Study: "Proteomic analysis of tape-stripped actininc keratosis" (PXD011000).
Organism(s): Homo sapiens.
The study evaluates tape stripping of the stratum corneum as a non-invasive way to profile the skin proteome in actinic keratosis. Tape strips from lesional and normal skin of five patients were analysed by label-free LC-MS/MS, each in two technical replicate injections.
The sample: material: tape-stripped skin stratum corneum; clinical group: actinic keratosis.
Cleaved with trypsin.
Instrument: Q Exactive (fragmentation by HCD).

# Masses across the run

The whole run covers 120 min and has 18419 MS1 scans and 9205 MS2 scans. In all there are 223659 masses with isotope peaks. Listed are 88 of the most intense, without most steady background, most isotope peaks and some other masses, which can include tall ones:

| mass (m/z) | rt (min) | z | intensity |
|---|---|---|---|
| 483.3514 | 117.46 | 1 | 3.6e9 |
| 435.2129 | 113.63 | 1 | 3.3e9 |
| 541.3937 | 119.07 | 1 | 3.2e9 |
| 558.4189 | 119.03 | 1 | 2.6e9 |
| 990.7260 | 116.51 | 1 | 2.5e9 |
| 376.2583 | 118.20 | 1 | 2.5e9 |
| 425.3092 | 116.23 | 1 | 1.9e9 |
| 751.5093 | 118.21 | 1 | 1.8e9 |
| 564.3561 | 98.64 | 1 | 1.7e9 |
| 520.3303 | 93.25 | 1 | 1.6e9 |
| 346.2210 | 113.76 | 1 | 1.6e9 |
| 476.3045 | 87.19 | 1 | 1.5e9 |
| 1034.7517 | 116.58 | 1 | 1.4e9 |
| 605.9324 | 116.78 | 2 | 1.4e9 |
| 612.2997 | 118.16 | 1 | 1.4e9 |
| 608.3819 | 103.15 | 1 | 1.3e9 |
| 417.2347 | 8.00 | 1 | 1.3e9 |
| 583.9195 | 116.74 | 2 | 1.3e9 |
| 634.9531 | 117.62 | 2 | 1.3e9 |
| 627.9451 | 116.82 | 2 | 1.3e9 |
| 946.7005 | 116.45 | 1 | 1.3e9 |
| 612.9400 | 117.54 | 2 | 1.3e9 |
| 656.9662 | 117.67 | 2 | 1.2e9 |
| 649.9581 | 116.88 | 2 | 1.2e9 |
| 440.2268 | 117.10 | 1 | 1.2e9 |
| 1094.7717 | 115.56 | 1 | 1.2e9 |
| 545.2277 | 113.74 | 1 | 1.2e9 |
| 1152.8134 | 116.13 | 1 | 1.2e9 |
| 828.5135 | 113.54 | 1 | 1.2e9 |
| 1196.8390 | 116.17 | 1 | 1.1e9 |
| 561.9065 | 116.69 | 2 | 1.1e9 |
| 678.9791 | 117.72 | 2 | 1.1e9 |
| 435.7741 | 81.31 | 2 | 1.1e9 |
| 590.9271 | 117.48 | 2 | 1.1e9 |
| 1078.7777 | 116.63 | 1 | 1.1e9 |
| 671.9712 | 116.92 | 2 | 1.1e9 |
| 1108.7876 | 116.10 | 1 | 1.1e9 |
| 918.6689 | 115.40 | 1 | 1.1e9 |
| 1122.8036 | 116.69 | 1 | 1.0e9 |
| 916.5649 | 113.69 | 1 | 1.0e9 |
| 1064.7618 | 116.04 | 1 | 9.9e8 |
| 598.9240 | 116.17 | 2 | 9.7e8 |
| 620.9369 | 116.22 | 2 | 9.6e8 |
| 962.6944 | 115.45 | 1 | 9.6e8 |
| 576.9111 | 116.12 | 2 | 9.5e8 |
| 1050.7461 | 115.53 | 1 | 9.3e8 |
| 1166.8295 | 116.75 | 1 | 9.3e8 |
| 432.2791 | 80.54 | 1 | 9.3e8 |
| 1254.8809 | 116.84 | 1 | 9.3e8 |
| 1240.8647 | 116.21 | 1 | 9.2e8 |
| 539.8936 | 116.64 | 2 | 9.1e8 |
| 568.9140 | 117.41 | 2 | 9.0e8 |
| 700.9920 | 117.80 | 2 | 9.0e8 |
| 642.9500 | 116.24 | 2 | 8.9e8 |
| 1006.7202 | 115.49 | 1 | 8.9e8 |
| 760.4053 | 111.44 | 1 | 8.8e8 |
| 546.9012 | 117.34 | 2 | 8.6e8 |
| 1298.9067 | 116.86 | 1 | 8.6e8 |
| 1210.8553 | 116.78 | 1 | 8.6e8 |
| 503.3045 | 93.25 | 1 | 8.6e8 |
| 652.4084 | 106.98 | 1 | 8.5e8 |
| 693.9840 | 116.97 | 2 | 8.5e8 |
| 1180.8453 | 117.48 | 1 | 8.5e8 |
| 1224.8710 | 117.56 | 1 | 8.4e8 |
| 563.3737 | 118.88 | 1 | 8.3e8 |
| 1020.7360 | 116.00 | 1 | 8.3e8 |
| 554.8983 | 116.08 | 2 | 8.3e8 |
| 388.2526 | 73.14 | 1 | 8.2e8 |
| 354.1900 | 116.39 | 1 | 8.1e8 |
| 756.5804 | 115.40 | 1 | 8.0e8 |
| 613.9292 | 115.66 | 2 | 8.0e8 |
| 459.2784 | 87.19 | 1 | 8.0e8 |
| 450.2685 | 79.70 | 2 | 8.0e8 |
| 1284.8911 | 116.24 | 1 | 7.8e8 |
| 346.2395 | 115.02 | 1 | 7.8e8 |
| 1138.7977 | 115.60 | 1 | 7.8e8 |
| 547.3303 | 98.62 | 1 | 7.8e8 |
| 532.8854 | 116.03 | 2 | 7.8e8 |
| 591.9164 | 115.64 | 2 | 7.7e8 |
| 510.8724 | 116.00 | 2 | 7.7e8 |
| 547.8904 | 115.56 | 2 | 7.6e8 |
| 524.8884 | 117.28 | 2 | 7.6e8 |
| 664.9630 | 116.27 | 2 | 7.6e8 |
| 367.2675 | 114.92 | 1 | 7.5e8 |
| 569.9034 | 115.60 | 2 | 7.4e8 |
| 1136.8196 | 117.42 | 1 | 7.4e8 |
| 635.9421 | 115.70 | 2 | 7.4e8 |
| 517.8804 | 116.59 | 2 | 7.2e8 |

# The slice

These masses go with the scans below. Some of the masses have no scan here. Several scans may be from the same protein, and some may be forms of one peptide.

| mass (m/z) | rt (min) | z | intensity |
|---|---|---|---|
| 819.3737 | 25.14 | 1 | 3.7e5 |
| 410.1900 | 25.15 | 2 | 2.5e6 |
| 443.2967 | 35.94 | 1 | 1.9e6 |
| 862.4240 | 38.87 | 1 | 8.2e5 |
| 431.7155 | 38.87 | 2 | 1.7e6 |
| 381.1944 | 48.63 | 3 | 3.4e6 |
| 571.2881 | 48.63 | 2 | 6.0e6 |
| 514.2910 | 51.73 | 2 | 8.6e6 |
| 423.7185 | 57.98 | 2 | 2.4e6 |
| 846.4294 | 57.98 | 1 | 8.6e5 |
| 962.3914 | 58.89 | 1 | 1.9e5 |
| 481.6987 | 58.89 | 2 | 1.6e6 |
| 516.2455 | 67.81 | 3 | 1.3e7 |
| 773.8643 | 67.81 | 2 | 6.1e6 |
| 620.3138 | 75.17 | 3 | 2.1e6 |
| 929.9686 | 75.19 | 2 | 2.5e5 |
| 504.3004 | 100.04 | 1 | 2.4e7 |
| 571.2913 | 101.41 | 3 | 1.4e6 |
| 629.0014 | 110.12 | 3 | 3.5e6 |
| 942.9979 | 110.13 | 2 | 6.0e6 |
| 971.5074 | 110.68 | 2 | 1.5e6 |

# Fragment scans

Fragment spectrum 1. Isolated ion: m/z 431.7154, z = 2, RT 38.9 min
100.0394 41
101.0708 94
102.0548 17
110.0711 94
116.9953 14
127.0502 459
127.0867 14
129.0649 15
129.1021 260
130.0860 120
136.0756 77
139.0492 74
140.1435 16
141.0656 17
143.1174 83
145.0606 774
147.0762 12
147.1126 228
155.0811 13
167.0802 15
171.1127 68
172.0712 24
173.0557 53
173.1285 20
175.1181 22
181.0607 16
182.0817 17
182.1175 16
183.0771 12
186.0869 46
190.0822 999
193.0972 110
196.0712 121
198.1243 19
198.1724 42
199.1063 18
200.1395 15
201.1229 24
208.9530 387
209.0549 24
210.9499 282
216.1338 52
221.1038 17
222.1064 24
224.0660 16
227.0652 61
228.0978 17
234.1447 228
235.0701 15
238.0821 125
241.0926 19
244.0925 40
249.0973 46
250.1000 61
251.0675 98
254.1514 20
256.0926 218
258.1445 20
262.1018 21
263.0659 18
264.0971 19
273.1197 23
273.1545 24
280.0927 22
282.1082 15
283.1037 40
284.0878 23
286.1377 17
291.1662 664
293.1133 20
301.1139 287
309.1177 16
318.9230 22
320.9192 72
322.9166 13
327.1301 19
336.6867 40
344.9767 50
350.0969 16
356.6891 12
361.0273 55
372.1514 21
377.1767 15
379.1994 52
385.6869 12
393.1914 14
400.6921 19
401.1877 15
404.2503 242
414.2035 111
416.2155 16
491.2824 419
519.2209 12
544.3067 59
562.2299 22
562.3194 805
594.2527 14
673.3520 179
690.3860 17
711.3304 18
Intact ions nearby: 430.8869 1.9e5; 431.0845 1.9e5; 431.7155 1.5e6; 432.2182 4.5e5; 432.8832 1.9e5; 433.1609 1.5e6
Annotated peaks:
immonium Q	101.0708
y1-H2O	129.1021
y1-NH3	130.0860
internal LG-CO	143.1174
a1	145.0606
y1	147.1126
internal LG	171.1127
b1	173.0557
internal SL-CO	173.1285
internal SL	201.1229
y2-H2O	216.1338
y2	234.1447
internal SLG	258.1445
a2	273.1197
y3-H2O	273.1545
b2-H2O	283.1037
b2-NH3	284.0878
y3	291.1662
b2	301.1139
y7-H2O 2+	336.6867
b3	372.1514
y4	404.2503
y5	491.2824
y6-H2O	544.3067
y6	562.3194
y7-NH3	673.3520
Proposed peptide: (+57.02)-DQASLGSK
Assignment confidence: very likely, 85%
From: Kallikrein-8 (KLK8, O60259)

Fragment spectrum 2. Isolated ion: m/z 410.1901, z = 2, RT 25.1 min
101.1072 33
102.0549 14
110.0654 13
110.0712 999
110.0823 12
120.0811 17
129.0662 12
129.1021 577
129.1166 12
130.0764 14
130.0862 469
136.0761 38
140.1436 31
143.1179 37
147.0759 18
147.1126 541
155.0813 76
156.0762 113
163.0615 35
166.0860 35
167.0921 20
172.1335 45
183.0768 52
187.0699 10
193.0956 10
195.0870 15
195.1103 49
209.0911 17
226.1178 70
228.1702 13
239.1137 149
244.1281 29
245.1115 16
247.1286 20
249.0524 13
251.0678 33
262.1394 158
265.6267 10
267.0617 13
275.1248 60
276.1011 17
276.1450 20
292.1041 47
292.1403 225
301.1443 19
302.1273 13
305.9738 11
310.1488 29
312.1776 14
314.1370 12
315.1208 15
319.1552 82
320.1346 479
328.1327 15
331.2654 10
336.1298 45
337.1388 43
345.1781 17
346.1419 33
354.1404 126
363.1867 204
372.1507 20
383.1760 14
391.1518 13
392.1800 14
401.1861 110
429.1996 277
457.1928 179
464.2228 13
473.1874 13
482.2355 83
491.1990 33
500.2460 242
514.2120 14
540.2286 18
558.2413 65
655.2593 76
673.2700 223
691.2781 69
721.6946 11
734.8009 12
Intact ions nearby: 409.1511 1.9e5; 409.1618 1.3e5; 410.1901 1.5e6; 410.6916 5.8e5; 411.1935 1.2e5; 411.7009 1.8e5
Annotated peaks:
immonium K	101.1072
immonium H	110.0712
y1-H2O	129.1021
y1-NH3	130.0862
y1	147.1126
a2	155.0813
b2	183.0768
internal HT	239.1137
y2-H2O	244.1281
y2-NH3	245.1115
internal HH-CO	247.1286
y2	262.1394
internal HH	275.1248
a3	292.1403
b3-H2O	302.1273
y5-H2O 2+	310.1488
y5 2+	319.1552
b3	320.1346
b6-H2O 2+	328.1327
internal HTD-H2O	336.1298
b6 2+	337.1388
y3-H2O	345.1781
internal HTD	354.1404
y3	363.1867
prec-H2O 2+	401.1861
a4	429.1996
b4	457.1928
y4-H2O	482.2355
internal HHTD	491.1990
y4	500.2460
b5-H2O	540.2286
b5	558.2413
b6-H2O	655.2593
b6	673.2700
Proposed peptide: (-17.03)-QAHHTDK
Assignment confidence: near certain, 98%
From: Protein-glutamine gamma-glutamyltransferase E (TGM3, Q08188)

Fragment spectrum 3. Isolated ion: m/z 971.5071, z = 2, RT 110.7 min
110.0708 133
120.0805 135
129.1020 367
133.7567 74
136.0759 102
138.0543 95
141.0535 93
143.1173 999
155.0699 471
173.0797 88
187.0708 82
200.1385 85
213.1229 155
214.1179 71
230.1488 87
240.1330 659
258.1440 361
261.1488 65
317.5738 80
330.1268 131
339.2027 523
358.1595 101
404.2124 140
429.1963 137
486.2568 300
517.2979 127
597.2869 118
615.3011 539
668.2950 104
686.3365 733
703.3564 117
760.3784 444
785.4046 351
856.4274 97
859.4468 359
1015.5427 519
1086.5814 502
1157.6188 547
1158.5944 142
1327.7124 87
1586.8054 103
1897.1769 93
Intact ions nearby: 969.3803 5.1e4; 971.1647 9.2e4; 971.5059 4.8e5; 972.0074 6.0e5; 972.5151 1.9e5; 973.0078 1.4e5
Annotated peaks:
y1-H2O	129.1020
a1	143.1173
internal GE	187.0708
internal VGG	214.1179
a2	230.1488
b2-H2O	240.1330
b2	258.1440
internal EEA	330.1268
b3-H2O	339.2027
internal VEE	358.1595
y3	404.2124
internal VEEA	429.1963
b4	486.2568
y4	517.2979
b5-H2O	597.2869
b5	615.3011
b6	686.3365
y6	703.3564
y7	760.3784
b7	785.4046
b8	856.4274
y8	859.4468
y10	1015.5427
y11	1086.5814
y12	1157.6188
y14	1327.7124
Proposed peptide: (+57.02)-LSVEEAVAAGVVGGEIQEK
Assignment confidence: likely, 75%
From: Epiplakin (EPPK1, P58107), if the peptide is right

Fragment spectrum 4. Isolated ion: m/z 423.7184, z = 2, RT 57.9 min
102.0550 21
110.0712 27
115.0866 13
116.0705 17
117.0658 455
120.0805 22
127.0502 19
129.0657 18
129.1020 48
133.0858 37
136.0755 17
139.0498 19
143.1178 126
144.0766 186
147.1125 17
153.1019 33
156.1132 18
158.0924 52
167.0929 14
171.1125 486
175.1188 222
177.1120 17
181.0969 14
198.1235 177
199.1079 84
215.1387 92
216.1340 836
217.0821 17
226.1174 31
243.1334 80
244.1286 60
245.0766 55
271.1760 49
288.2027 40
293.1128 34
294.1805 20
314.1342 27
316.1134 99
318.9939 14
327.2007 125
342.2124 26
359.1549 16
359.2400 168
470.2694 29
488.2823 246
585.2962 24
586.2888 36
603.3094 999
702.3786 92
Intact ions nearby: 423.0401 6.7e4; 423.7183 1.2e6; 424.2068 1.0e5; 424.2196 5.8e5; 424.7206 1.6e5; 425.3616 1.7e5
Annotated peaks:
immonium E	102.0550
a1	117.0658
y1-NH3	158.0924
y1	175.1188
a2	216.1340
internal DE-CO	217.0821
b2-H2O	226.1174
b2	244.1286
internal DE	245.0766
y2-NH3	271.1760
y2	288.2027
internal DEA	316.1134
y3-NH3	342.2124
b3	359.1549
y3	359.2400
y4-H2O	470.2694
y4	488.2823
y5-H2O	585.2962
y5-NH3	586.2888
y5	603.3094
y6	702.3786
Proposed peptide: (+57.02)-SVDEALR
Assignment confidence: very likely, 85%
From: Peroxiredoxin-2 (PRDX2, P32119) (or a close relative)

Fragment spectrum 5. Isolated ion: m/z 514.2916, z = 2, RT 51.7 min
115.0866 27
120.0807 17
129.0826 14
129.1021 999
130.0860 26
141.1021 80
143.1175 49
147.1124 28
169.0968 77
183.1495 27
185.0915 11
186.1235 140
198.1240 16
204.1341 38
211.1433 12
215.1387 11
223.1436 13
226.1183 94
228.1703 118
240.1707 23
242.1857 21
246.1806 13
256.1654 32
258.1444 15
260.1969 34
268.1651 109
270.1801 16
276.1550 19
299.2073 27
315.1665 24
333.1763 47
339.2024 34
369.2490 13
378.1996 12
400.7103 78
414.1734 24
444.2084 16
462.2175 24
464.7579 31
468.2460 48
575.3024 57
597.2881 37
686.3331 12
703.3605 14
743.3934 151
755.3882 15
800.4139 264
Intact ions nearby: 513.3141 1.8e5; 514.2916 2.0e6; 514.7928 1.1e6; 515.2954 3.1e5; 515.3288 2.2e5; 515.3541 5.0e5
Annotated peaks:
y1-H2O	129.1021
y1-NH3	130.0860
y1	147.1124
b2-NH3	211.1433
b2	228.1703
y2-H2O	315.1665
y2	333.1763
b6-H2O 2+	339.2024
y6 2+	400.7103
y3-H2O	444.2084
y3	462.2175
y7 2+	464.7579
internal PQLE	468.2460
y4	575.3024
y5-NH3	686.3331
y5	703.3605
y6	800.4139
Proposed peptide: VKPQLEE(+57.02)K
Assignment confidence: toss-up, 50%
Could also be: VKPQLE(+57.02)EK (long shot, 20%)
From: Cystatin-A (CSTA, P01040), if the peptide is right

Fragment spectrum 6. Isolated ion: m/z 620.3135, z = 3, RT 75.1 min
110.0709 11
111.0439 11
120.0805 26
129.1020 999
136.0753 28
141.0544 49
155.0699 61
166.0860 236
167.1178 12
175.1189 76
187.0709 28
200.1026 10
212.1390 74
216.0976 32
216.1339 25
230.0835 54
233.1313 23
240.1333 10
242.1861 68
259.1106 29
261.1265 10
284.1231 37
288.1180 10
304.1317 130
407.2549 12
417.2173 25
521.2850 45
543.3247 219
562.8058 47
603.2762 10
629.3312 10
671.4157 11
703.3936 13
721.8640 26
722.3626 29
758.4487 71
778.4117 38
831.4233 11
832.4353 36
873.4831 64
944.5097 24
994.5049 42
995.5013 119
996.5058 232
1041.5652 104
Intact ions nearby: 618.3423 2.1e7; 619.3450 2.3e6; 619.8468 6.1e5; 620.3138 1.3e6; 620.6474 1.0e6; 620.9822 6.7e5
Annotated peaks:
a1	129.1020
y1	175.1189
internal GE	187.0709
internal TN	216.0976
internal SK	216.1339
internal M(+15.99)L-CO	233.1313
b2-CH4SO	240.1333
internal M(+15.99)L	261.1265
internal PAD	284.1231
internal GET	288.1180
b2	304.1317
b3	417.2173
y10 2+	521.2850
y5	543.3247
b5	603.2762
y6	671.4157
y14 2+	721.8640
y14 2+ 13C	722.3626
y7	758.4487
y15 2+	778.4117
y8	873.4831
y9	944.5097
y10	1041.5652
Proposed peptide: (+57.02)-VM(+15.99)LGETNPADSKPGTIR
Assignment confidence: very likely, 85%
From: Nucleoside diphosphate kinase B (NME2, P22392) (or a close relative)

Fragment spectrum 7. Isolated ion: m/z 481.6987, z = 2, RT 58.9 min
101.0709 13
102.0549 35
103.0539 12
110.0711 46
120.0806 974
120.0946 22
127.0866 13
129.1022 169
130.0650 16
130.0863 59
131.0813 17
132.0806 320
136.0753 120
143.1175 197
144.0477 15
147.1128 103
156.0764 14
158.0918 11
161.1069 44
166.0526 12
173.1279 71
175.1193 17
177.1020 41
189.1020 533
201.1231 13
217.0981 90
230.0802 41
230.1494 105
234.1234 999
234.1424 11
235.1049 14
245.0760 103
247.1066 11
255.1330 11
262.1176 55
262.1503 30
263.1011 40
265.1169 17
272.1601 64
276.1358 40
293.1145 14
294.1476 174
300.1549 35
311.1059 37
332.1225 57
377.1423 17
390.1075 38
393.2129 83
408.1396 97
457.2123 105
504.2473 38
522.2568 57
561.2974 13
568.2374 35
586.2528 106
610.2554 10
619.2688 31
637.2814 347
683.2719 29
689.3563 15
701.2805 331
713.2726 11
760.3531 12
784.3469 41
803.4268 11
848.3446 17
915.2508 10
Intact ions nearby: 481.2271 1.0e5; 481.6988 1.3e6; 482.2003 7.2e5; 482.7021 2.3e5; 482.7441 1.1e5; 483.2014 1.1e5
Annotated peaks:
immonium E	102.0549
immonium F	120.0806
y1-H2O	129.1022
y1-NH3	130.0863
immonium Y	136.0753
y1	147.1128
y2-CH4SO	230.1494
a2	234.1234
internal FD-CO	235.1049
internal DE	245.0760
b2	262.1176
internal FD	263.1011
internal EY-CO	265.1169
y2-H2O	276.1358
internal EY	293.1145
y2	294.1476
internal YM(+15.99)	311.1059
b3	377.1423
y3-CH4SO	393.2129
internal DEY	408.1396
y3	457.2123
y4-CH4SO	522.2568
y4-H2O	568.2374
y4	586.2528
y5-CH4SO	637.2814
y5-H2O	683.2719
y5	701.2805
y6-CH4SO	784.3469
y6	848.3446
Proposed peptide: (+57.02)-GFDEYM(+15.99)K
Assignment confidence: very likely, 85%
From: Fatty acid-binding protein 5 (FABP5, Q01469)

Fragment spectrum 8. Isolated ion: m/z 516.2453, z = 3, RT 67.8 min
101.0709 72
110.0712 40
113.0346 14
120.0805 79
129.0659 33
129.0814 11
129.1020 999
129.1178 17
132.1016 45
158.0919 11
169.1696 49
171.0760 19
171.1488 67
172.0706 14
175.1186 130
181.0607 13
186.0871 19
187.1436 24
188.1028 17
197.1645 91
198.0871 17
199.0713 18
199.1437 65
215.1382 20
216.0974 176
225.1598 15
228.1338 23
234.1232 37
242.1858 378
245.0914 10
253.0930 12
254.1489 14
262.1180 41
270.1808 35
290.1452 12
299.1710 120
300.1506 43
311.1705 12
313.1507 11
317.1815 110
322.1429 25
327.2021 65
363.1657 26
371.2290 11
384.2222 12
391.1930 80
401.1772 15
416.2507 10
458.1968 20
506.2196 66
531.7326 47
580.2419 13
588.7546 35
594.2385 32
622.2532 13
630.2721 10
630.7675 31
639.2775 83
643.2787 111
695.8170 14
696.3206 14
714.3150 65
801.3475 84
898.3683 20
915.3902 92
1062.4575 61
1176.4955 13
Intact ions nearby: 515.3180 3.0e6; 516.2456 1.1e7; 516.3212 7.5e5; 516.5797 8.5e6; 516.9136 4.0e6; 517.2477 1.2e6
Annotated peaks:
immonium H	110.0712
immonium F	120.0805
a1	129.1020
y1-NH3	158.0919
y1	175.1186
internal IT-CO	187.1436
internal TN-CO	188.1028
internal TN-H2O	198.0871
internal IT	215.1382
internal TN	216.0974
internal NF-CO	234.1232
a2	242.1858
internal HD	253.0930
internal NF	262.1180
b2	270.1808
y2	290.1452
y5 2+	322.1429
internal TNF	363.1657
b3	371.2290
y3	391.1930
y7 2+	401.1772
y8 2+	458.1968
y4	506.2196
y9 2+	531.7326
y10-NH3 2+	580.2419
y10 2+	588.7546
y11-H2O 2+	630.2721
y11-NH3 2+	630.7675
y11 2+	639.2775
y5	643.2787
y12 2+	695.8170
y12 2+ 13C	696.3206
y6	714.3150
y7	801.3475
y8-NH3	898.3683
y8	915.3902
y9	1062.4575
y10	1176.4955
Proposed peptide: (+57.02)-VITNFNSAHDTDR
Assignment confidence: very likely, 90%
From: Protein-glutamine gamma-glutamyltransferase E (TGM3, Q08188)

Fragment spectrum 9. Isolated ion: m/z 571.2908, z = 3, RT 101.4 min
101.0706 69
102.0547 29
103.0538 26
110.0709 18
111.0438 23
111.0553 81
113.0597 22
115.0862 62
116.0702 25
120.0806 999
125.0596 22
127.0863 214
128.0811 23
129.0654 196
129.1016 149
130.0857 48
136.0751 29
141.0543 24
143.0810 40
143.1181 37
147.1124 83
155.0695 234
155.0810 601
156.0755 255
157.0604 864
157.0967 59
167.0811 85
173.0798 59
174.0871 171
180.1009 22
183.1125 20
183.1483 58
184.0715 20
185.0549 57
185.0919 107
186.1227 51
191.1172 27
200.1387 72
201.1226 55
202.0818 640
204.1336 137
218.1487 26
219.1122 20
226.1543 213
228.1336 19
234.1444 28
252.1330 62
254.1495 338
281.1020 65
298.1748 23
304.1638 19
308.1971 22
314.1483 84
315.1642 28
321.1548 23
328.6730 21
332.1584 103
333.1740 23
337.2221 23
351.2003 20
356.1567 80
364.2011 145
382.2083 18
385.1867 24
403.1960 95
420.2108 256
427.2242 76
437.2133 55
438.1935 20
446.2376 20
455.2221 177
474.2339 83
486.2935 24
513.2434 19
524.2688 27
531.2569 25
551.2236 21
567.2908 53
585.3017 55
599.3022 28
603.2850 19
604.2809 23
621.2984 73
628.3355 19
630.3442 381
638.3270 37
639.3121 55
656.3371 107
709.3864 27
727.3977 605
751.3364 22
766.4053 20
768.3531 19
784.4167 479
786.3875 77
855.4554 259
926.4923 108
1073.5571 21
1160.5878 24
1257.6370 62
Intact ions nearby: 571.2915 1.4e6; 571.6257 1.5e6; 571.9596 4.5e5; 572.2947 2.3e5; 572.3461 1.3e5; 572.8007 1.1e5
Annotated peaks:
internal AG-CO	101.0706
immonium E	102.0547
internal AA-CO	115.0862
immonium F	120.0806
internal PG-CO	127.0863
internal AG	129.0654
y1-H2O	129.1016
y1-NH3	130.0857
internal AA	143.0810
y1	147.1124
internal PG	155.0810
internal GV	157.0967
internal SP-H2O	167.0811
a2	174.0871
internal IS-H2O	183.1125
b2-H2O	184.0715
internal SP	185.0919
y2-H2O	186.1227
internal FA-CO	191.1172
internal IS	201.1226
b2	202.0818
y2	204.1336
internal FA	219.1122
internal GPP	252.1330
internal PGV	254.1495
internal PIS	298.1748
internal PPI	308.1971
internal PSF-H2O	314.1483
y3-H2O	315.1642
internal PSF	332.1584
y3	333.1740
internal PGVP	351.2003
b4	356.1567
y7 2+	364.2011
internal PSFA	403.1960
y4	420.2108
b5-H2O	437.2133
b5	455.2221
internal PSFAA	474.2339
internal PPISE	524.2688
internal PSFAAG	531.2569
internal PGVPSF	585.3017
b7-H2O	621.2984
y6	630.3442
b7	639.3121
y7-H2O	709.3864
y7	727.3977
y8-H2O	766.4053
b8-H2O	768.3531
y8	784.4167
b8	786.3875
y9	855.4554
y10	926.4923
y11	1073.5571
y12	1160.5878
y13	1257.6370
Proposed peptide: (+57.02)-GSPGVPSFAAGPPISEGK
Assignment confidence: likely, 70%
From: Corneodesmosin (CDSN, Q15517), if the peptide is right

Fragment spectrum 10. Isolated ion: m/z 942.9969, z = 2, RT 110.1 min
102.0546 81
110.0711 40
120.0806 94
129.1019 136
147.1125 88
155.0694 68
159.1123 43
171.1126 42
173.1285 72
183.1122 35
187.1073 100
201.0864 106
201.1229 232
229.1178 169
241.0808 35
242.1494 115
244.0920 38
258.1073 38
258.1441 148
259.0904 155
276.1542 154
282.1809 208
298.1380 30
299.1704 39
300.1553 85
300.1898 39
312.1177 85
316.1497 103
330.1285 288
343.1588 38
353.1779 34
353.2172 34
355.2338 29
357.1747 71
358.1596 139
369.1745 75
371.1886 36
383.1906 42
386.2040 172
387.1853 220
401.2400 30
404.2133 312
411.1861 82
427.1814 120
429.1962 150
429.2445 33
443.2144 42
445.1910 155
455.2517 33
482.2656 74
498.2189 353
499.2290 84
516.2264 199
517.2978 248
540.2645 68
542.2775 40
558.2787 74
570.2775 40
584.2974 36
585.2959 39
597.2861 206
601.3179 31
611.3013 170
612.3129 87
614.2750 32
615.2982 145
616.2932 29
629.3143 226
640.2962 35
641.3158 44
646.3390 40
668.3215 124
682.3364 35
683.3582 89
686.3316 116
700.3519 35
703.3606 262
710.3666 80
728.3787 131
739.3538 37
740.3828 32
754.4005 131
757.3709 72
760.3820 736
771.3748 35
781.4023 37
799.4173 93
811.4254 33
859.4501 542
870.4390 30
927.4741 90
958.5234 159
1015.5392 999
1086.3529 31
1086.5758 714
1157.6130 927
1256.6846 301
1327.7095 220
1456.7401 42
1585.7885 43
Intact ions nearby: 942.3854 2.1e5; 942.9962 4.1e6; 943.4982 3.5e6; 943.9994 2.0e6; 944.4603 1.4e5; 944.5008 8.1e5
Annotated peaks:
immonium E	102.0546
y1-H2O	129.1019
y1	147.1125
internal SV-CO	159.1123
internal AV	171.1126
a2	173.1285
b2-H2O	183.1122
internal SV	187.1073
internal EA	201.0864
b2	201.1229
internal VE	229.1178
internal EE-H2O	241.0808
internal IQ	242.1494
internal GGE	244.0920
internal QE	258.1073
y2-H2O	258.1441
internal EE	259.0904
y2	276.1542
b3-H2O	282.1809
internal SVE-H2O	298.1380
internal VAAG	299.1704
internal EAV	300.1553
b3	300.1898
internal EEA-H2O	312.1177
internal SVE	316.1497
internal EEA	330.1285
internal VGGE	343.1588
internal EIQ-H2O	353.1779
internal GGEI	357.1747
internal VEE	358.1596
internal EIQ	371.1886
y3-H2O	386.2040
y3-NH3	387.1853
y3	404.2133
internal VEEA	429.1962
internal SVEE	445.1910
y4	517.2978
b5-H2O	540.2645
b5	558.2787
a6	601.3179
b6-H2O	611.3013
b6	629.3143
y5	646.3390
y6-NH3	686.3316
y6	703.3606
b7-H2O	710.3666
b7	728.3787
y7	760.3820
b8-H2O	781.4023
b8	799.4173
y8	859.4501
b10	927.4741
y9	958.5234
y10	1015.5392
y11	1086.5758
y12	1157.6130
y13	1256.6846
y14	1327.7095
y16	1585.7885
Proposed peptide: LSVEEAVAAGVVGGEIQEK
Assignment confidence: near certain, 99%
From: Epiplakin (EPPK1, P58107)

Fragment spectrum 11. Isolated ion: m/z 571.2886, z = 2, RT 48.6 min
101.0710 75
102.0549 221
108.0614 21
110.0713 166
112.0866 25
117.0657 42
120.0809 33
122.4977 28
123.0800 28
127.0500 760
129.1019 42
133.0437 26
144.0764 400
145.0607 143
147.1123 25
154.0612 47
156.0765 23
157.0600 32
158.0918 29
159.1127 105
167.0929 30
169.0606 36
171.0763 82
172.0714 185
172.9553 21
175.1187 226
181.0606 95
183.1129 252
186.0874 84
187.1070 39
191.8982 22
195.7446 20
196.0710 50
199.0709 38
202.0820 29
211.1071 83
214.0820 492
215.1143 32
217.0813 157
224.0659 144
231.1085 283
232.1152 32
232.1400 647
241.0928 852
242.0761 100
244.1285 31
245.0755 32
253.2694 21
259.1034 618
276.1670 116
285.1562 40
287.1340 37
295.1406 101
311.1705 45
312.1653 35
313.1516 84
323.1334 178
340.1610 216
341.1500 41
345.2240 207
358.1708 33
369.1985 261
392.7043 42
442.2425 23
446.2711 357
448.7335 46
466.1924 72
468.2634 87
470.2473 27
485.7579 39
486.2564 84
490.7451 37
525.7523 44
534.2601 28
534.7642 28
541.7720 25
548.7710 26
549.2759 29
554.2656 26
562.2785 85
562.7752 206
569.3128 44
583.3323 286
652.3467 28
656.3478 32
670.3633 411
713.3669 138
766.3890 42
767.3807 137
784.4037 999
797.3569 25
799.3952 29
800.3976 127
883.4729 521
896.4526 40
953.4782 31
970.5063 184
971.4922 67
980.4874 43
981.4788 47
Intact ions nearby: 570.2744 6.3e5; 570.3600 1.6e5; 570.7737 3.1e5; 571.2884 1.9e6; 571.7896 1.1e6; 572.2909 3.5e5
Annotated peaks:
immonium H	110.0713
immonium R-NH3	112.0866
a1	144.0764
y1-NH3	158.0918
internal SV-CO	159.1127
b1	172.0714
y1	175.1187
internal SV	187.1070
internal NS	202.0820
y2-NH3	215.1143
a2	231.1085
y2	232.1400
b2-H2O	241.0928
b2-NH3	242.0761
b2	259.1034
b3-H2O	340.1610
y3	345.2240
b3	358.1708
y7 2+	392.7043
y8 2+	442.2425
y4	446.2711
y9 2+	485.7579
prec-H2O 2+	562.2785
prec-NH3 2+	562.7752
y5	583.3323
y6-H2O	652.3467
y6	670.3633
y7-H2O	766.3890
y7-NH3	767.3807
y7	784.4037
b7	797.3569
y8	883.4729
y9-NH3	953.4782
y9	970.5063
Proposed peptide: (+57.02)-NSVNSHTIGR
Assignment confidence: very likely, 85%
From: Protein-glutamine gamma-glutamyltransferase E (TGM3, Q08188)

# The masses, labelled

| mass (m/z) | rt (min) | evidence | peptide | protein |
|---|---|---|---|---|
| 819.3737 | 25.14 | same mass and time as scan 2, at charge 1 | (-17.03)-QAHHTDK | TGM3 |
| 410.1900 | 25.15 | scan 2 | (-17.03)-QAHHTDK | TGM3 |
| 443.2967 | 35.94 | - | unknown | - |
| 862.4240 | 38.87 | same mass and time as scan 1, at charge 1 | (+57.02)-DQASLGSK | KLK8 |
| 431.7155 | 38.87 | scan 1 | (+57.02)-DQASLGSK | KLK8 |
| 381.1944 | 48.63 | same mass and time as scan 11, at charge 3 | (+57.02)-NSVNSHTIGR | TGM3 |
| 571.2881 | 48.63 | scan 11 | (+57.02)-NSVNSHTIGR | TGM3 |
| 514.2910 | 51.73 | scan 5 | VKPQLEE(+57.02)K (uncertain) | CSTA, if the peptide is right |
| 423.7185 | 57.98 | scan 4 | (+57.02)-SVDEALR | PRDX2 (or a close relative) |
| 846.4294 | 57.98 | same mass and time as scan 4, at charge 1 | (+57.02)-SVDEALR | PRDX2 (or a close relative) |
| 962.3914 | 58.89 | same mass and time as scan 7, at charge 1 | (+57.02)-GFDEYM(+15.99)K | FABP5 |
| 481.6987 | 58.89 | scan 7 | (+57.02)-GFDEYM(+15.99)K | FABP5 |
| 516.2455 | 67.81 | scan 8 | (+57.02)-VITNFNSAHDTDR | TGM3 |
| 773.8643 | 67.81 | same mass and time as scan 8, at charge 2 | (+57.02)-VITNFNSAHDTDR | TGM3 |
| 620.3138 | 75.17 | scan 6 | (+57.02)-VM(+15.99)LGETNPADSKPGTIR | NME2 (or a close relative) |
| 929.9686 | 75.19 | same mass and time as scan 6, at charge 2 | (+57.02)-VM(+15.99)LGETNPADSKPGTIR | NME2 (or a close relative) |
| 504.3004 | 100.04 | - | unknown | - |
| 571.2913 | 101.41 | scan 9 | (+57.02)-GSPGVPSFAAGPPISEGK (uncertain) | CDSN, if the peptide is right |
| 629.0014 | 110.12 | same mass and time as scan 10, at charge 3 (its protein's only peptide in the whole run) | LSVEEAVAAGVVGGEIQEK | EPPK1 (rests on one peptide) |
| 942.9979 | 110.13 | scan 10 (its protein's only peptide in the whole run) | LSVEEAVAAGVVGGEIQEK | EPPK1 (rests on one peptide) |
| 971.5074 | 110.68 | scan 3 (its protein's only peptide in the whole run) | (+57.02)-LSVEEAVAAGVVGGEIQEK (uncertain) | EPPK1, if the peptide is right (rests on one peptide) |

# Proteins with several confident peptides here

- Scans 2, 8 and 11: 3 peptides of Protein-glutamine gamma-glutamyltransferase E (TGM3, Q08188). These scans cover residues 18-24, 293-305 and 412-421 of its 693 residues.